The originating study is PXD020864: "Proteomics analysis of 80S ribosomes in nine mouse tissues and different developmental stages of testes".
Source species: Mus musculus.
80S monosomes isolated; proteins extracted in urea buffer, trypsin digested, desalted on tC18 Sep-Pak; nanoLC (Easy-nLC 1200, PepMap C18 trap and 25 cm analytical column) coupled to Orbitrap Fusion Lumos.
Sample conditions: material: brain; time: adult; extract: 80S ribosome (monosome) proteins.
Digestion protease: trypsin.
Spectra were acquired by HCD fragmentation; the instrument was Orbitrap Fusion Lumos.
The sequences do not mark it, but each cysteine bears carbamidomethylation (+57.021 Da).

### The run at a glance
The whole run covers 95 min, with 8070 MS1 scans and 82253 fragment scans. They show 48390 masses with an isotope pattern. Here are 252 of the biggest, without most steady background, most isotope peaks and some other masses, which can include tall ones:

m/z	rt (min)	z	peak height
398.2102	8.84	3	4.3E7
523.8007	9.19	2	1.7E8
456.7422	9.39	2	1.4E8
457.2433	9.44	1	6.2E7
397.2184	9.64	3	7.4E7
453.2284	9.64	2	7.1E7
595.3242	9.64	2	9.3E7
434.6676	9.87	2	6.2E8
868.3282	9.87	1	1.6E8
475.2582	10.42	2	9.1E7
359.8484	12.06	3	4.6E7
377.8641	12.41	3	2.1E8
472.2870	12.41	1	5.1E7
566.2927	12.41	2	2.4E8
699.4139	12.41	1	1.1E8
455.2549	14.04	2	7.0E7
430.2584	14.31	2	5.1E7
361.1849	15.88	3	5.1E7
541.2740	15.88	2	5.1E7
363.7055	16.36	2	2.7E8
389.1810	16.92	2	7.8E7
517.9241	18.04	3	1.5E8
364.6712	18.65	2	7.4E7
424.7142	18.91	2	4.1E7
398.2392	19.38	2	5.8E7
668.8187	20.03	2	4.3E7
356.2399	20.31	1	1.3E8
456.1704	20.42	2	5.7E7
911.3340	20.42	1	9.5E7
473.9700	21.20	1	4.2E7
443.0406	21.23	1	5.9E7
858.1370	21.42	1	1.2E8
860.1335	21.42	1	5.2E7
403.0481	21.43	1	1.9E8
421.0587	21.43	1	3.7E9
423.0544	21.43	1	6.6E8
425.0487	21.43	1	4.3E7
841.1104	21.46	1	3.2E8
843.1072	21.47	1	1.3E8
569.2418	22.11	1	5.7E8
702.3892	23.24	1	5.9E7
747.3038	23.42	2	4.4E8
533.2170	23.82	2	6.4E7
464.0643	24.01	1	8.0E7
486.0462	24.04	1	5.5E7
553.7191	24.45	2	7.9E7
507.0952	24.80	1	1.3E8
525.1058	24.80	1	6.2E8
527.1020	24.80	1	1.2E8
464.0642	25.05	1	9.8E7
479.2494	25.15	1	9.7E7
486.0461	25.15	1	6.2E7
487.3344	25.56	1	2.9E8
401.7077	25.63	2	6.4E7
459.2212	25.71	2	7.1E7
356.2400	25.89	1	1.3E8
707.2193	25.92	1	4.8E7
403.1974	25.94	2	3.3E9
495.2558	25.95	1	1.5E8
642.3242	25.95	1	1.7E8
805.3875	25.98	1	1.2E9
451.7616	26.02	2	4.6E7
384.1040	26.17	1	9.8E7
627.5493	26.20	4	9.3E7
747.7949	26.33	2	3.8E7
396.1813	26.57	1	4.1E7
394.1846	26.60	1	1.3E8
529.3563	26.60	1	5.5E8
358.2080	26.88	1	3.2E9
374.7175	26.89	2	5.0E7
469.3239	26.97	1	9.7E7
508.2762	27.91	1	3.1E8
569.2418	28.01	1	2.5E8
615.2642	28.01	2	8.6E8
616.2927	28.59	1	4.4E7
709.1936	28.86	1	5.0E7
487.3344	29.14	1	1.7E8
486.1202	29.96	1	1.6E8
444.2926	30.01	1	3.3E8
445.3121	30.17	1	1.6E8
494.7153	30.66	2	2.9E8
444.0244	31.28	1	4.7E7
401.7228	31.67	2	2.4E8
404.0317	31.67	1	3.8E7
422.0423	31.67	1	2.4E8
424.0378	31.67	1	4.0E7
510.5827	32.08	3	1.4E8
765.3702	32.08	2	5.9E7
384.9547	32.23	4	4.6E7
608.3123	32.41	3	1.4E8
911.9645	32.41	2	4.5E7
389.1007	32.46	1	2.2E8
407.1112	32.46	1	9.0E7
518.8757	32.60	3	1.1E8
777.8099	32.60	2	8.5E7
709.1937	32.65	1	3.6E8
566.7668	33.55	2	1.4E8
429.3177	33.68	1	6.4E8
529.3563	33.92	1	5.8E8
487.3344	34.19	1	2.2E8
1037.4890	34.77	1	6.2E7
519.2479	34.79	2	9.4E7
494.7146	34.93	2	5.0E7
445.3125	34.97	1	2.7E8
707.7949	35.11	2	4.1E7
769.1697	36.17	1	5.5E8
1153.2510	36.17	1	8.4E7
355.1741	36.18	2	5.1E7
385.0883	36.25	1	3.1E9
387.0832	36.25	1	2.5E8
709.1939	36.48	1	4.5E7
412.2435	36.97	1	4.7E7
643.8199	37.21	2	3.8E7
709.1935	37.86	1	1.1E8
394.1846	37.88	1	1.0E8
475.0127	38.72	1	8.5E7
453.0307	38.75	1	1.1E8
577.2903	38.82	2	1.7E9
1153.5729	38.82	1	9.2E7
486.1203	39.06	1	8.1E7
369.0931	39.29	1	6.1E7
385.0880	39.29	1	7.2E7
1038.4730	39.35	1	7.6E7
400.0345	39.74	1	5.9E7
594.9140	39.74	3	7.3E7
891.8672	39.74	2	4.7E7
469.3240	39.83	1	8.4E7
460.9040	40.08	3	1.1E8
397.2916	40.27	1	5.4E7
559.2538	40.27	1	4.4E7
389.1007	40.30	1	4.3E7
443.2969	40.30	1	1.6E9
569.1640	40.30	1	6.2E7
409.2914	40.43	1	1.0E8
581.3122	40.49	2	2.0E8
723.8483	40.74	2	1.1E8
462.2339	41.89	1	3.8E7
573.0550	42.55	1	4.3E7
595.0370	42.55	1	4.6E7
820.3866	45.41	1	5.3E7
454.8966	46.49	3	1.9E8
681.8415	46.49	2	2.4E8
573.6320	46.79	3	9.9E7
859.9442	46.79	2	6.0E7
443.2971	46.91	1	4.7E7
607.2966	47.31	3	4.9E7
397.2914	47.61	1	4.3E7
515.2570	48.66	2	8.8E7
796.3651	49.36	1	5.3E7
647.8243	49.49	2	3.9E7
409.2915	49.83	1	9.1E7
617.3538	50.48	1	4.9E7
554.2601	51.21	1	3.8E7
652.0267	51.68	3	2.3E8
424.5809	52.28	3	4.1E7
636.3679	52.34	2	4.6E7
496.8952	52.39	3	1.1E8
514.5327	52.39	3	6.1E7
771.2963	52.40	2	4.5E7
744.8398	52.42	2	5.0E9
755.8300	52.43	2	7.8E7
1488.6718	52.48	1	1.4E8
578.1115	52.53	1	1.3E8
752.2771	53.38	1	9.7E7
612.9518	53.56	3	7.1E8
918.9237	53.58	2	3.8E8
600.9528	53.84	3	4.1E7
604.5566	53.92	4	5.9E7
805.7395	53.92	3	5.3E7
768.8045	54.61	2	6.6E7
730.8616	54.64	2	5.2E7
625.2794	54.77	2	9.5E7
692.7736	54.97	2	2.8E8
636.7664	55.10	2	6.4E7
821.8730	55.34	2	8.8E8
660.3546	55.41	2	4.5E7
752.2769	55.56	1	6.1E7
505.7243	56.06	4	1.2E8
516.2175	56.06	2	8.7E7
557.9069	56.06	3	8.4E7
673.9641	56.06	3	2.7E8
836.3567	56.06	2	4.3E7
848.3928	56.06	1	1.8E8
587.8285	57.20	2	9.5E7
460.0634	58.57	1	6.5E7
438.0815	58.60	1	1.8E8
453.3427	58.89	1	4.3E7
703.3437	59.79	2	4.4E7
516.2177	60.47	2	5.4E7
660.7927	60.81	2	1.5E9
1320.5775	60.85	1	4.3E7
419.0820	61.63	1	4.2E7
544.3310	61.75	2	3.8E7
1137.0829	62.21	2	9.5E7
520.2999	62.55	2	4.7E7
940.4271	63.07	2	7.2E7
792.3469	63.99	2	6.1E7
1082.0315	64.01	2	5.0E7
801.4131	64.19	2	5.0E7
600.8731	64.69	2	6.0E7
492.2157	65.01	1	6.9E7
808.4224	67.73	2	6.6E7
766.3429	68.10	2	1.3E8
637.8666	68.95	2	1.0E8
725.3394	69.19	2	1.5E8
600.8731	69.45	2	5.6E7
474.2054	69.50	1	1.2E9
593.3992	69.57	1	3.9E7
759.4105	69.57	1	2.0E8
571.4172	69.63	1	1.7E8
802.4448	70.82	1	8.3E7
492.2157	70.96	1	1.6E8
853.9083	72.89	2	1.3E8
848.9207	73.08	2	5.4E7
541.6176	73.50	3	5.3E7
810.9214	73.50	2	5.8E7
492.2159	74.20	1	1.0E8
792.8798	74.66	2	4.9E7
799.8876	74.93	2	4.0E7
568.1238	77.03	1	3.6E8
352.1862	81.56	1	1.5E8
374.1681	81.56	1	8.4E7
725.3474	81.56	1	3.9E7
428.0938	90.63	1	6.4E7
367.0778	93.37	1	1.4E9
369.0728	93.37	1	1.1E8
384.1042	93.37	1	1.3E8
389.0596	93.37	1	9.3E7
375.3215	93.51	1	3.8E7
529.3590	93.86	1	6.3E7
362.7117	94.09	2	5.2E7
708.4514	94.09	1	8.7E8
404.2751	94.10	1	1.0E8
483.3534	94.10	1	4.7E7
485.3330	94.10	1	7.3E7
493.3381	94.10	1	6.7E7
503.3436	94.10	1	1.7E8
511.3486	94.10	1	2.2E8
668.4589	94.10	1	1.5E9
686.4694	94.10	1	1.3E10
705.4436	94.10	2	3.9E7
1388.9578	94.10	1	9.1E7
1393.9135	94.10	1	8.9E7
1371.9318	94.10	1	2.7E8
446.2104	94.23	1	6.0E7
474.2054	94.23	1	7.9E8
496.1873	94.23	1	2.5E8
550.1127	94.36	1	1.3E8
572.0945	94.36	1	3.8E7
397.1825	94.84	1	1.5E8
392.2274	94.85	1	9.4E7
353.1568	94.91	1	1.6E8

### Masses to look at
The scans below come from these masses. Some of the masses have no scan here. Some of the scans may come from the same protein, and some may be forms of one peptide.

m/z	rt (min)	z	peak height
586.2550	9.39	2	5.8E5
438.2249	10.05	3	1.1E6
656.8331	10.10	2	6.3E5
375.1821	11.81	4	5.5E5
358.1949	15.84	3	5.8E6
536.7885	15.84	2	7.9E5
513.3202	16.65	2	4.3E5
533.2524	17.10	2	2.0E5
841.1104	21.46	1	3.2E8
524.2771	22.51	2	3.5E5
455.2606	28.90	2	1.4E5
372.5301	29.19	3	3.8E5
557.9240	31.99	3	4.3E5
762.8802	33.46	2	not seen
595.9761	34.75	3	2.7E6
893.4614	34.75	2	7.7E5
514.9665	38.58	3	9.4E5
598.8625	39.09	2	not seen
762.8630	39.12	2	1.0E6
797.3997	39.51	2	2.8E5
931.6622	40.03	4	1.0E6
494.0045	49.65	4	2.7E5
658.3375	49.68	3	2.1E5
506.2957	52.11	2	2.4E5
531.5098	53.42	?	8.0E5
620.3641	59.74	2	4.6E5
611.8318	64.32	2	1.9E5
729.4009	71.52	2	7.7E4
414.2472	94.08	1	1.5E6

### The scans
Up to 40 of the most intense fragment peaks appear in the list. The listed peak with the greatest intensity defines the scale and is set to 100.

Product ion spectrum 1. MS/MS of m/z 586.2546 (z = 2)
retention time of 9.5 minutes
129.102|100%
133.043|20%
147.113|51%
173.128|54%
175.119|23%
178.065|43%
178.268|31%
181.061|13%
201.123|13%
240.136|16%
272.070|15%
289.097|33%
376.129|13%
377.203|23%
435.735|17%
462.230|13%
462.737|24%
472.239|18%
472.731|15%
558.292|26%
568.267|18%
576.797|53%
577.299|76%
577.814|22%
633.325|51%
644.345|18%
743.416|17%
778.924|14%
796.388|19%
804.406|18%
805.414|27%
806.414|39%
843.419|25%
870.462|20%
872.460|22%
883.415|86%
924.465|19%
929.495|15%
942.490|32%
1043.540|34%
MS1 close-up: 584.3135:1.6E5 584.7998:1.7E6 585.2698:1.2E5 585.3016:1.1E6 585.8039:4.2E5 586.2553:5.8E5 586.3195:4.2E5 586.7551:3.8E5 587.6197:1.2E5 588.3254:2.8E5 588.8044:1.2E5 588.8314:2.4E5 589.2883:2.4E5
Hits:
  CQSYGAQTEK, probability 0.99
Peak assignments: {"y_1-H2O": 129.102, "a_1": 133.043, "y_1": 147.113, "b_2-NH3": 272.070, "b_2": 289.097, "b_3": 376.129, "y_3": 377.203, "y_5-H2O": 558.292, "y_6": 633.325, "y_7": 796.388, "y_8": 883.415}

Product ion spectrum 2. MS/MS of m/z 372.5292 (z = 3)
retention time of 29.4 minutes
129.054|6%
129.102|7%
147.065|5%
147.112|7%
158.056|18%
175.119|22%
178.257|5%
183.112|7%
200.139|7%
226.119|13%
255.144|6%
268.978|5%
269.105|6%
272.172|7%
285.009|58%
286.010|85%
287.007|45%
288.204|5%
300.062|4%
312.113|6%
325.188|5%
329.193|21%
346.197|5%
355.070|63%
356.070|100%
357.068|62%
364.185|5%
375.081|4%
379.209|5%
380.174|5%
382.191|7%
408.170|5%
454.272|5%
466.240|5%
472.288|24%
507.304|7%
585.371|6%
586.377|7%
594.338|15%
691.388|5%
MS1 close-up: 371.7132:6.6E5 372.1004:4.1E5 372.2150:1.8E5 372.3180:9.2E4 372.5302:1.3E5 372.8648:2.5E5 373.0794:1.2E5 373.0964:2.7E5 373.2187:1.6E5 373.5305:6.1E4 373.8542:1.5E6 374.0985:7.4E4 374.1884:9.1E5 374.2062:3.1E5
Hits:
  (+43.01)-HMLPSGFRK, probability 0.30
  something unlisted, probability 0.70
Peak assignments: {"y_1-H2O": 129.102, "y_1": 147.112, "b_2": 312.113, "y_6^2": 346.197, "y_4": 507.304, "y_5": 594.338, "y_6": 691.388}

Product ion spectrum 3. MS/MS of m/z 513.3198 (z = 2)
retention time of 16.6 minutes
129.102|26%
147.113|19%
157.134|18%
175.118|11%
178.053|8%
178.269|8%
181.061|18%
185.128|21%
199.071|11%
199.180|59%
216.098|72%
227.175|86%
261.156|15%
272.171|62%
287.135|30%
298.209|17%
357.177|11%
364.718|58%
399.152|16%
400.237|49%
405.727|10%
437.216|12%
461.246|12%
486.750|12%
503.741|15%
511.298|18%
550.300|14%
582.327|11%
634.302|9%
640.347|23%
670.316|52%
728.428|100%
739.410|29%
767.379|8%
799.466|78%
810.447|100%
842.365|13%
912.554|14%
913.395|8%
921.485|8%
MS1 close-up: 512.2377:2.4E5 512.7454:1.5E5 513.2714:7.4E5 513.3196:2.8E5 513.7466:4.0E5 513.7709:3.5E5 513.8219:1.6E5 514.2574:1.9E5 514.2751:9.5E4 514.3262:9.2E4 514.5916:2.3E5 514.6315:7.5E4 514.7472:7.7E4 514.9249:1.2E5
Hits:
  ILAPGKEGIK, probability 0.90
Peak assignments: {"y_1-H2O": 129.102, "y_1": 147.113, "a_2": 199.180, "b_2": 227.175, "b_3": 298.209, "y_7^2": 364.718, "y_8^2": 400.237, "PGKEGI internal": 582.327, "y_7": 728.428, "y_8": 799.466, "y_9": 912.554}
Probable second peptide in the scan: LAGDPGEDPR [z=2] - y_1 175.118, b_2 185.128, y_2 272.171, b_4 357.177, y_6 670.316, y_8 842.365, y_9 913.395

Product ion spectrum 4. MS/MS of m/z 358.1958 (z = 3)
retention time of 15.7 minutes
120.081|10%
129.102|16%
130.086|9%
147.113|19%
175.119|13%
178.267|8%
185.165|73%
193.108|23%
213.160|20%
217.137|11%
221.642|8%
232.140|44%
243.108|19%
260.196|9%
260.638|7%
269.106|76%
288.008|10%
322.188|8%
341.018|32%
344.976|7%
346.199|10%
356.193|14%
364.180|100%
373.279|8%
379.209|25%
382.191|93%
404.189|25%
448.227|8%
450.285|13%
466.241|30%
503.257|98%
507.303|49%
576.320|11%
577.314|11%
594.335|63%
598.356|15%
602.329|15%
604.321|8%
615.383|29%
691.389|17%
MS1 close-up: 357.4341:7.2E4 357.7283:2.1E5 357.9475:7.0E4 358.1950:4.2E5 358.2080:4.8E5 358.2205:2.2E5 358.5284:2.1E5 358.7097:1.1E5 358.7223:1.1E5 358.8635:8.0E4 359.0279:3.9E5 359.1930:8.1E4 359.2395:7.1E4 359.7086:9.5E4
Hits:
  HMLPSGFRK, probability 0.99
Peak assignments: {"imm F": 120.081, "y_1-H2O": 129.102, "y_1-NH3": 130.086, "y_1": 147.113, "b_2": 269.106, "y_6^2": 346.199, "b_3-H2O": 364.180, "b_3": 382.191, "SGFR internal": 448.227, "y_3": 450.285, "y_4": 507.303, "y_5-H2O": 576.320, "y_5-NH3": 577.314, "y_5": 594.335, "y_6": 691.389}

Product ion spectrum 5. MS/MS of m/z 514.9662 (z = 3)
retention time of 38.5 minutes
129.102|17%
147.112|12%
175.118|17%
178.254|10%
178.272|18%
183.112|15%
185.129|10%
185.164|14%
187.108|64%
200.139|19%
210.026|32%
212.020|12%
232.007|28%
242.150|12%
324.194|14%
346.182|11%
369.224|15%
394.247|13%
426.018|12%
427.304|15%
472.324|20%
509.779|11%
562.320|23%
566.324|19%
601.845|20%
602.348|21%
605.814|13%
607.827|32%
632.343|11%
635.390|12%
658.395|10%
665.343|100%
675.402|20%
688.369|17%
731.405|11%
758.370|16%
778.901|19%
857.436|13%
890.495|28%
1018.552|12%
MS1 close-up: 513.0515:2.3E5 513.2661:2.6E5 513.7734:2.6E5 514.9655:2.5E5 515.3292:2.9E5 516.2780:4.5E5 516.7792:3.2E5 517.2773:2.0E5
Hits:
  QVLALQSQLADTKK, probability 0.99
Peak assignments: {"y_1-H2O": 129.102, "y_1": 147.112, "a_2": 200.139, "b_3-NH3": 324.194, "b_4-H2O": 394.247, "y_9^2": 509.779, "y_5": 562.320, "y_10^2": 566.324, "y_11^2": 601.845, "y_11^2 iso1": 602.348, "b_6-H2O": 635.390, "y_6": 675.402, "y_8": 890.495, "y_9": 1018.552}

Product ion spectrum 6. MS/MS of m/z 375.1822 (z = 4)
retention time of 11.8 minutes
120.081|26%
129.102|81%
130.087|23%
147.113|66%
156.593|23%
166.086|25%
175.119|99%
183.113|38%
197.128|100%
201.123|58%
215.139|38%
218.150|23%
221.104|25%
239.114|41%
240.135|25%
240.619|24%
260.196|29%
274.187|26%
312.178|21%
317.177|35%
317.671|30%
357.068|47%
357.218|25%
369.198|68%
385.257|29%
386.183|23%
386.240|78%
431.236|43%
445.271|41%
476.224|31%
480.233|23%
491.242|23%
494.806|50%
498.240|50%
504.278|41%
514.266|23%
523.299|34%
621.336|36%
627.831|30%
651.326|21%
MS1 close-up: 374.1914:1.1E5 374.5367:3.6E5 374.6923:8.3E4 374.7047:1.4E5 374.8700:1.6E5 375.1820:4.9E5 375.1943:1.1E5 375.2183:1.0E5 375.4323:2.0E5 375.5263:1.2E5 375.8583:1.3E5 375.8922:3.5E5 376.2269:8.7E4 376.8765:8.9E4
Hits:
  THFEKEDLEGHR, probability 0.99
Peak assignments: {"imm F": 120.081, "y_2^2": 156.593, "y_1": 175.119, "b_2-H2O": 221.104, "b_2": 239.114, "y_4-H2O^2": 240.619, "y_2": 312.178, "y_3": 369.198, "b_3": 386.183, "y_4-H2O": 480.233, "y_4": 498.240}

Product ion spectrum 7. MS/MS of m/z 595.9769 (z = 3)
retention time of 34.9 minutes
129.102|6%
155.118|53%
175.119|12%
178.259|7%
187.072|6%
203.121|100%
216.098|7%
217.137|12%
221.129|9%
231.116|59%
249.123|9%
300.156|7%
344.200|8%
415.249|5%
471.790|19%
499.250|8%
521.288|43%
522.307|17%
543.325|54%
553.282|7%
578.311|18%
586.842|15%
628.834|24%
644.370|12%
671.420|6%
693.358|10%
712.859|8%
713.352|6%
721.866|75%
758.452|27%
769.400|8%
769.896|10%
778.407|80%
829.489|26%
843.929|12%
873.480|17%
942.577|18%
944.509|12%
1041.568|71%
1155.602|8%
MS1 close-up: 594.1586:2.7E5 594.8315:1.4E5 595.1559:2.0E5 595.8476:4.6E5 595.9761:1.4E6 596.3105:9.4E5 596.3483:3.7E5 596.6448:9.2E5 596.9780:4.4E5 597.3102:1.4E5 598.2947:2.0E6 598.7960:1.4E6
Hits:
  VMLGETNPADSKPGTIR, probability 0.99
Peak assignments: {"y_1": 175.119, "GE internal": 187.072, "a_2": 203.121, "TN internal": 216.098, "b_2": 231.116, "LGE internal": 300.156, "b_3": 344.200, "PADSK internal": 499.250, "y_10^2": 521.288, "y_5": 543.325, "y_11^2": 578.311, "y_12^2": 628.834, "y_6": 671.420, "y_13^2": 693.358, "y_14-H2O^2": 712.859, "y_14-NH3^2": 713.352, "y_14^2": 721.866, "y_7": 758.452, "y_15-H2O^2": 769.400, "y_15-NH3^2": 769.896, "y_15^2": 778.407, "y_16^2": 843.929, "y_8": 873.480, "y_9": 944.509, "y_10": 1041.568, "y_11": 1155.602}

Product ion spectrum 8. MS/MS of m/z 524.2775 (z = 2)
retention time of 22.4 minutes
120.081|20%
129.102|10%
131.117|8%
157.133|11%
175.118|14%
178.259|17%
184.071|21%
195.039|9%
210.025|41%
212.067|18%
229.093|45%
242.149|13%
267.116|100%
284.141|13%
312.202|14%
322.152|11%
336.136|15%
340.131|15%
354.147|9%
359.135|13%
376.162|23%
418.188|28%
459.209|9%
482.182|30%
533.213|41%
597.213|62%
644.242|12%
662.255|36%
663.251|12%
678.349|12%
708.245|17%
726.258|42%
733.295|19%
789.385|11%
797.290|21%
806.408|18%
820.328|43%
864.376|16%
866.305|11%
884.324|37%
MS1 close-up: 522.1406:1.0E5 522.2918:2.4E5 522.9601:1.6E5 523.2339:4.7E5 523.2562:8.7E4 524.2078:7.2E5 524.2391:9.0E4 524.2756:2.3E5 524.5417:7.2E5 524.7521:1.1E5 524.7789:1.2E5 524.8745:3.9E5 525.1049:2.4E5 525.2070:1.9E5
Hits:
  LQQMLASEK, probability 0.90
Peak assignments: {"y_1-H2O": 129.102, "b_2": 242.149, "y_6": 678.349, "y_7-NH3": 789.385, "y_7": 806.408}

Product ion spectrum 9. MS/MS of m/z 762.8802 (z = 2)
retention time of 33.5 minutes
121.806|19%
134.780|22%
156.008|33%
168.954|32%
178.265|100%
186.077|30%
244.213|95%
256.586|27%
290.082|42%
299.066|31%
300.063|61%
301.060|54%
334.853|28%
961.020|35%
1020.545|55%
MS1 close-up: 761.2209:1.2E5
Hits:
  CELTPLKYNTER isolated at M+1, probability 0.60
  something unlisted, probability 0.40
Peak assignments: {"b_2": 290.082, "y_8": 1020.545}

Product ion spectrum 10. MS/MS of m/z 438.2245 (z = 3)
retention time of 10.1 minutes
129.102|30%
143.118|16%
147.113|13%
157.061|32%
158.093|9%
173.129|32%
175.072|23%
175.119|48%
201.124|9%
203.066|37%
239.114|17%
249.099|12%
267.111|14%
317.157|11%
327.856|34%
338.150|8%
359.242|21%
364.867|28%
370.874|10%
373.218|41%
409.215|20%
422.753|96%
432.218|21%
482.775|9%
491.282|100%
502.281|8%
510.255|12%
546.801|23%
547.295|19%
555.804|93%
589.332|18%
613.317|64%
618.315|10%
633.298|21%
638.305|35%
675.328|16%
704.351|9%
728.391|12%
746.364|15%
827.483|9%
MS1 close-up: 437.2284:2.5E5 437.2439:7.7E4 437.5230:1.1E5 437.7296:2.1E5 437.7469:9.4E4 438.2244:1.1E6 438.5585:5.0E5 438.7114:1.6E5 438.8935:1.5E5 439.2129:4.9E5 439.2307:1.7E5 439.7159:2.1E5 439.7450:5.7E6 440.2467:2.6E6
Hits:
  SDEHVRTELAR, probability 0.99
Peak assignments: {"y_1-NH3": 158.093, "a_2": 175.072, "y_1": 175.119, "b_2": 203.066, "y_8^3": 327.856, "y_3": 359.242, "y_9^3": 370.874, "y_6^2": 373.218, "y_10^3": 409.215, "y_7^2": 422.753, "precursor-H2O^3": 432.218, "y_8^2": 491.282, "y_9-H2O^2": 546.801, "y_9-NH3^2": 547.295, "y_9^2": 555.804, "y_5": 589.332, "y_10^2": 613.317}

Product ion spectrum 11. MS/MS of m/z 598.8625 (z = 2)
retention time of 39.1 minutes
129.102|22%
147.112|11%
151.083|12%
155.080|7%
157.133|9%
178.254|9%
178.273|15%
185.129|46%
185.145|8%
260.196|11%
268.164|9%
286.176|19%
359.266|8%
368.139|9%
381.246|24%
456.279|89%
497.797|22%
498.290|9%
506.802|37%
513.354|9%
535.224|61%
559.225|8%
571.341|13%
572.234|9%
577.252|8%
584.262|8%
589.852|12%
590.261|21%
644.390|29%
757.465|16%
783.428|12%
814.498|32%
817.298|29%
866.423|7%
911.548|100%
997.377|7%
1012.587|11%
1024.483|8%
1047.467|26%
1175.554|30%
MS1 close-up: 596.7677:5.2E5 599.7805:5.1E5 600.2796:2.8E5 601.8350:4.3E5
Hits:
  LATPGLMIRPK, probability 0.99
Peak assignments: {"y_1-H2O": 129.102, "y_1": 147.112, "PG internal": 155.080, "a_2": 157.133, "b_2": 185.129, "b_3-H2O": 268.164, "b_3": 286.176, "y_8^2": 456.279, "y_9-H2O^2": 497.797, "y_9-NH3^2": 498.290, "y_9^2": 506.802, "y_4": 513.354, "precursor-H2O^2": 589.852, "y_5": 644.390, "y_6": 757.465, "y_7": 814.498, "y_8": 911.548, "y_9": 1012.587}

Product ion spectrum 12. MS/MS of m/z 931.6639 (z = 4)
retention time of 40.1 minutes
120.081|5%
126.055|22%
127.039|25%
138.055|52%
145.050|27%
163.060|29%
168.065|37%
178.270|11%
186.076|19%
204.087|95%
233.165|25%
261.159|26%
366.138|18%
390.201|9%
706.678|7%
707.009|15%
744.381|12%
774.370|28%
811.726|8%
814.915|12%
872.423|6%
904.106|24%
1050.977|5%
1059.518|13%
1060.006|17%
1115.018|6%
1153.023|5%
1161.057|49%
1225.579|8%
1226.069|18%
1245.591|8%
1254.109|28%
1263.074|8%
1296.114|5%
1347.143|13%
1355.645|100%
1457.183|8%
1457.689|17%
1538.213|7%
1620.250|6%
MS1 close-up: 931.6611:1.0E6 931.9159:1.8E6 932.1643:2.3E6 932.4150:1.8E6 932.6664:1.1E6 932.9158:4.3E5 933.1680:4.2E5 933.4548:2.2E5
Hits:
  FLEPYN(+1216.42)DSIQAQKNDVCRPGR, probability 0.90
Peak assignments: {"imm F": 120.081, "ox HexNAc fragment": 138.055, "ox HexNAc-2H2O": 168.065, "ox HexNAc-H2O": 186.076, "ox HexNAc": 204.087, "a_2": 233.165, "b_2": 261.159, "ox HexHexNAc": 366.138, "b_3": 390.201, "y_18^3": 706.678, "y_18^3 iso1": 707.009, "y_6": 744.381, "y_14^2": 814.915, "y_15^2": 872.423, "Y1^3": 904.106, "y_18-NH3^2": 1050.977, "y_18^2": 1059.518, "y_19-H2O^2": 1115.018, "Y0^2": 1254.109, "Y1^2": 1355.645, "Y2^2": 1457.183, "Y2^2 iso1": 1457.689, "Y3^2": 1538.213}

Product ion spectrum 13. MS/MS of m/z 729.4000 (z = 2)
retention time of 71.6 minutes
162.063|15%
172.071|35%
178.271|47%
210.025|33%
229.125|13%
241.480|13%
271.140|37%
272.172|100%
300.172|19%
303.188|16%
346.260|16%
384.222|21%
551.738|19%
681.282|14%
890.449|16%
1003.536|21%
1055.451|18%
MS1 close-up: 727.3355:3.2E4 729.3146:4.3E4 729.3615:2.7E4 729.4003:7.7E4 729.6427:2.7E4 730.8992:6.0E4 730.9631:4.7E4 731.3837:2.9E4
Hits:
  (+43.01)-QVLALQSQLADTK, probability 0.40
  something unlisted, probability 0.60
Peak assignments: {"b_1": 172.071, "b_2": 271.140, "b_3": 384.222, "y_8": 890.449, "y_9": 1003.536}

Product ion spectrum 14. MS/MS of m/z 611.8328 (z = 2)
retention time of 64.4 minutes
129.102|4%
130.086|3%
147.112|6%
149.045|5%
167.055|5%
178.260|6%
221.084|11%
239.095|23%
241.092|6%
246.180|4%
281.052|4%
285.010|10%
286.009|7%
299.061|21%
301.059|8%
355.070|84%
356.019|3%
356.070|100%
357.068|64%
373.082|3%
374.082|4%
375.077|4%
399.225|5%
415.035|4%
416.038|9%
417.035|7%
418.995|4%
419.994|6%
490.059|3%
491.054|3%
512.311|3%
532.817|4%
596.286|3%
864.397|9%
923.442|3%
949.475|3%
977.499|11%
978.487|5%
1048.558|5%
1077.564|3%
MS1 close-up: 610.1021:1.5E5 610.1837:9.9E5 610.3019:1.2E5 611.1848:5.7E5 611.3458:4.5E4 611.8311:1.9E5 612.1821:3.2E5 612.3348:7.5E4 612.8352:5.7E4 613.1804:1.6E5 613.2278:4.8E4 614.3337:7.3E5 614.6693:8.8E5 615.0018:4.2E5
Hits:
  (+43.01)-DRPFFTGLVK, probability 0.35
  something unlisted, probability 0.65
Peak assignments: {"y_1-H2O": 129.102, "y_1-NH3": 130.086, "y_1": 147.112, "y_2": 246.180, "y_9^2": 532.817, "b_7": 864.397}

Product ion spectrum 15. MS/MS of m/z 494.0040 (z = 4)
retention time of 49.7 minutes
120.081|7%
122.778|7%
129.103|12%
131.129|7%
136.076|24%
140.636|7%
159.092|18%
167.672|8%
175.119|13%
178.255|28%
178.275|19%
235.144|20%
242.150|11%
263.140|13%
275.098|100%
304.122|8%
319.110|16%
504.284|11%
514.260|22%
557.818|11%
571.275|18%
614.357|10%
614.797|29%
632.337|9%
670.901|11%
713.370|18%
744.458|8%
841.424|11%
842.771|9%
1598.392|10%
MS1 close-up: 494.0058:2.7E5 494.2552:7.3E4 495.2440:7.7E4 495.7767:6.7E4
Hits:
  YVLQQLSNWQDAHSKR, probability 0.99
Peak assignments: {"imm Y": 136.076, "imm W": 159.092, "y_1": 175.119, "a_2": 235.144, "LQ internal": 242.150, "b_2": 263.140, "b_4": 504.284, "y_8^2": 514.260, "y_9^2": 571.275, "y_10^2": 614.797, "b_5": 632.337, "y_6": 713.370, "y_7": 841.424}

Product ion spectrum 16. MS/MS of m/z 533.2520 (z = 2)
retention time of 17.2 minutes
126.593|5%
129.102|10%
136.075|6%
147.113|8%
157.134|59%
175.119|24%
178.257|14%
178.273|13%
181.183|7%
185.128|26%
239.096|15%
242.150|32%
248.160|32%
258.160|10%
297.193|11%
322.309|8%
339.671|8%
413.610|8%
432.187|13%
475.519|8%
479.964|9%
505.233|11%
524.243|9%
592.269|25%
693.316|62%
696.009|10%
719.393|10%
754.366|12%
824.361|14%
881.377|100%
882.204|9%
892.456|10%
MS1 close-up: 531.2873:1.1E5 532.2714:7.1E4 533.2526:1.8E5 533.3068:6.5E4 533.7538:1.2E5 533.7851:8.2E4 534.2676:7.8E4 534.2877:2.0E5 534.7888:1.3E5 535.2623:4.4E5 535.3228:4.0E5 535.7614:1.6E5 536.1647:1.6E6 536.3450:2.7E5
Hits:
  ALGMTSSQDR, probability 0.99
Peak assignments: {"a_2": 157.134, "y_1": 175.119, "b_2": 185.128, "b_3": 242.150, "y_8-H2O^2": 432.187, "y_4": 505.233, "precursor-H2O^2": 524.243, "y_5": 592.269, "y_6": 693.316, "y_7": 824.361, "y_8": 881.377}

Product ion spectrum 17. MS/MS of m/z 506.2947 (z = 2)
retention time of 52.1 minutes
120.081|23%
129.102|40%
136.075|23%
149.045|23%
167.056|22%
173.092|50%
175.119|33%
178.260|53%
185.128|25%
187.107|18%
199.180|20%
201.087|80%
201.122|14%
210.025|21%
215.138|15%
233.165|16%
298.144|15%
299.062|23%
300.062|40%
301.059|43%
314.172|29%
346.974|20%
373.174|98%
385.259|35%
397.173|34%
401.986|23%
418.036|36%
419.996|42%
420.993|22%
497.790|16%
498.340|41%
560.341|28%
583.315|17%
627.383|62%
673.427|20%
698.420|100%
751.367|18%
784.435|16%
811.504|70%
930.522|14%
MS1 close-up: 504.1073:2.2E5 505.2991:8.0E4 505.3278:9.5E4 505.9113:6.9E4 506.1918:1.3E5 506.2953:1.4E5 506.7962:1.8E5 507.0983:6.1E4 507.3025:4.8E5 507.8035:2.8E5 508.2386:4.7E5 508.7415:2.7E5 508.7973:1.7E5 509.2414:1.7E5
Hits:
  AELAELPLR, probability 0.99
Peak assignments: {"a_2": 173.092, "y_1": 175.119, "b_2": 201.087, "b_3": 314.172, "y_3": 385.259, "y_4": 498.340, "y_5": 627.383, "y_6": 698.420, "y_7": 811.504}

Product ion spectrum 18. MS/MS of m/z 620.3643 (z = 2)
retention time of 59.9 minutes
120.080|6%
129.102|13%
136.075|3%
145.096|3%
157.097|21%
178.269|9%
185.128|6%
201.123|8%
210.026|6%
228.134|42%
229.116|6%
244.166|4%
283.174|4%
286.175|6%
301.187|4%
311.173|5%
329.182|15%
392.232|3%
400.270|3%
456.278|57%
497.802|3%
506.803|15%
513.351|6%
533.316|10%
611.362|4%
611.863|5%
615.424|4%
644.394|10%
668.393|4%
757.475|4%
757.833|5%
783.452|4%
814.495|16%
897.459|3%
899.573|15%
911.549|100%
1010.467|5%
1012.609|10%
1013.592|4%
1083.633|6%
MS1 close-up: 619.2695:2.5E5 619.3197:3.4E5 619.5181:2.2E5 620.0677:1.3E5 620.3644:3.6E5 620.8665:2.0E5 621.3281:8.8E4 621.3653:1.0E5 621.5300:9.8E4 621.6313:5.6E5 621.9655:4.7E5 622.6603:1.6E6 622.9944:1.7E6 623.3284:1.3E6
Compared with scan 11, the neutral mass is about 43.00 Da heavier. The peaks in common include scan 11's y_4, y_5, y_6, y_7, y_8, y_8^2, y_9 and y_9^2. Moved by the same mass: that scan's b_2 to 228.134, b_3 to 329.182.
Hits:
  (+43.01)-LATPGLMIRPK, probability 0.80
  something unlisted, probability 0.20
Peak assignments: {"a_1": 129.102, "b_1": 157.097, "b_2": 228.134, "y_2": 244.166, "a_3": 301.187, "b_3-H2O": 311.173, "b_3": 329.182, "y_3": 400.270, "y_8^2": 456.278, "y_9-H2O^2": 497.802, "y_9^2": 506.803, "y_4": 513.351, "y_10-H2O^2": 533.316, "precursor-H2O^2": 611.362, "precursor-H2O^2 iso1": 611.863, "y_5": 644.394, "PGLMIR internal": 668.393, "y_6": 757.475, "y_7": 814.495, "y_8": 911.549, "y_9": 1012.609, "y_10": 1083.633}

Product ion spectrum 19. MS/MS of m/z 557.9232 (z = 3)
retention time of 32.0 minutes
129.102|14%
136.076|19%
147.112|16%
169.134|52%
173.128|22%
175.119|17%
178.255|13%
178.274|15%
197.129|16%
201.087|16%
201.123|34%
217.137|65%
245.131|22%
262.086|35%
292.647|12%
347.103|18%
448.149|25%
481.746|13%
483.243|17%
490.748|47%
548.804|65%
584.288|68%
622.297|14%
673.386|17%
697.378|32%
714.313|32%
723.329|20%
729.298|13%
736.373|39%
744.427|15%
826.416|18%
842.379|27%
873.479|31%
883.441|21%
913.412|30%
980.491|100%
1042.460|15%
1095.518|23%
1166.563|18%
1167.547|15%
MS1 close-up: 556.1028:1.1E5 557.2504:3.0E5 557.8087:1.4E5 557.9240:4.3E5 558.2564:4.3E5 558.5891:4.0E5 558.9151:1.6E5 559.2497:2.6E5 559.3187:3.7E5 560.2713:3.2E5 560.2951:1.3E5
Hits:
  IMTCADPGEITNGHR, probability 0.99
Peak assignments: {"y_1": 175.119, "a_2": 217.137, "b_2": 245.131, "TC internal": 262.086, "y_5^2": 292.647, "CAD internal": 347.103, "TCAD internal": 448.149, "y_9-H2O^2": 481.746, "y_4": 483.243, "y_9^2": 490.748, "y_5": 584.288, "y_6": 697.378, "y_13^2": 714.313, "y_7": 826.416, "y_8": 883.441, "y_9": 980.491, "y_10": 1095.518, "y_11": 1166.563}

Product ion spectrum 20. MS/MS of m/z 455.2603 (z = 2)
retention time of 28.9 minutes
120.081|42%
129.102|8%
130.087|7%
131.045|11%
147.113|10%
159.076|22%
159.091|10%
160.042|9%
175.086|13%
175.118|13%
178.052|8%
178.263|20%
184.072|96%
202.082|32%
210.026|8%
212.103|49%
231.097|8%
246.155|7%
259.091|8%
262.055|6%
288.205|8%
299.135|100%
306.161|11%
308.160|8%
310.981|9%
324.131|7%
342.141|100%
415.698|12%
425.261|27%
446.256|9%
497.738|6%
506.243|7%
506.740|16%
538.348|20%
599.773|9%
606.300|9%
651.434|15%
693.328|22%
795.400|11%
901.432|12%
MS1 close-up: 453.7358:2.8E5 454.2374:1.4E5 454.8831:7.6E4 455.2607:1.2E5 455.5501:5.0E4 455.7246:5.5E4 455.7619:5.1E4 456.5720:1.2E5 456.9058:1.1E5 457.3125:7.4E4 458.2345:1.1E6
Hits:
  EEILHLR, probability 0.90
Peak assignments: {"y_1": 175.118, "a_2": 231.097, "b_2": 259.091, "y_2": 288.205, "y_3": 425.261, "precursor-H2O^2": 446.256, "y_4": 538.348, "y_5": 651.434}

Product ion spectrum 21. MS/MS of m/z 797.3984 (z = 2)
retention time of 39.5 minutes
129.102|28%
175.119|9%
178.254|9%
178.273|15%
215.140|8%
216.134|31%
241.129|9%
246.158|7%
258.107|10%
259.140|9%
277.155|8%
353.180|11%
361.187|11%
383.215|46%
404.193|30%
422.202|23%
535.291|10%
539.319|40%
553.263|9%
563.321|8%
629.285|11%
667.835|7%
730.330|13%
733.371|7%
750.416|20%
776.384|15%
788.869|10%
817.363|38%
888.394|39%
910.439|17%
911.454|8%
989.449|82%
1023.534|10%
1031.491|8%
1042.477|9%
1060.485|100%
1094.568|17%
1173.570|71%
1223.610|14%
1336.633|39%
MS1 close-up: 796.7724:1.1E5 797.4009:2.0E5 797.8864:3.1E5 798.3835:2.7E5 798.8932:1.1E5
Hits:
  ELQEALCPNPPPTK, probability 0.90
Peak assignments: {"y_1-H2O": 129.102, "a_2": 215.140, "b_3-H2O": 353.180, "y_5": 539.319, "b_5-H2O": 553.263, "y_7": 750.416, "y_8": 910.439, "y_9": 1023.534, "y_10": 1094.568, "y_11": 1223.610}

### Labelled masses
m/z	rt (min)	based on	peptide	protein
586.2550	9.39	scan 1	CQSYGAQTEK	Hap1
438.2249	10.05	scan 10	SDEHVRTELAR	Rhob
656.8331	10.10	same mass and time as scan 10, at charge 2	SDEHVRTELAR	Rhob
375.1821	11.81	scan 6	THFEKEDLEGHR	Slc4a10
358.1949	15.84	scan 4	HMLPSGFRK	Rpl32
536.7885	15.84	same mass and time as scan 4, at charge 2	HMLPSGFRK	Rpl32
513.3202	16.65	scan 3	ILAPGKEGIK	Slc17a6
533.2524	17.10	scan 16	ALGMTSSQDR	Ppp1r9a
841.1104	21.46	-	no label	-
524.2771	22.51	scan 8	LQQMLASEK	Hap1
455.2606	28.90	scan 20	EEILHLR	Hap1
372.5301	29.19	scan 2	(+43.01)-HMLPSGFRK (only a guess)	Rpl32, if the peptide is right
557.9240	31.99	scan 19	IMTCADPGEITNGHR	Sez6l2
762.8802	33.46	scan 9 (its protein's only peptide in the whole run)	CELTPLKYNTER isolated at M+1 (uncertain)	Wdr26, if the peptide is right (rests on one peptide)
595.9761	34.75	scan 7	VMLGETNPADSKPGTIR	Nme1 (or a close relative)
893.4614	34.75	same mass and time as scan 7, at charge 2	VMLGETNPADSKPGTIR	Nme1 (or a close relative)
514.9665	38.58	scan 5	QVLALQSQLADTKK	Myh10
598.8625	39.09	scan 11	LATPGLMIRPK	Atp1b2
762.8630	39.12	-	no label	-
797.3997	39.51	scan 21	ELQEALCPNPPPTK	Hap1
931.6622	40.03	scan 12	FLEPYN(+1216.42)DSIQAQKNDVCRPGR	Atp1b2
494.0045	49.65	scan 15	YVLQQLSNWQDAHSKR	Hap1
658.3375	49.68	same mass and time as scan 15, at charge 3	YVLQQLSNWQDAHSKR	Hap1
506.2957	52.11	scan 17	AELAELPLR	Vps35
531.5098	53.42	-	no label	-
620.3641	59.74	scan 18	(+43.01)-LATPGLMIRPK (uncertain)	Atp1b2, if the peptide is right
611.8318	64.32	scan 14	(+43.01)-DRPFFTGLVK (only a guess)	Nme1, if the peptide is right
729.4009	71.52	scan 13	(+43.01)-QVLALQSQLADTK (only a guess)	Myh10, if the peptide is right
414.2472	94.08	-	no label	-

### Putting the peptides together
- Scans 1, 8, 15, 20 and 21: 5 peptides of Huntingtin-associated protein 1 (Hap1, O35668). These scans cover residues 126-139, 193-199, 351-369 and 553-568 of its 628 residues.
- Scans 11 and 12: 2 peptides of Sodium/potassium-transporting ATPase subunit beta-2 (Atp1b2, P14231). These scans cover residues 77-87 and 113-133 of its 290 residues. Scan 18 may belong here too.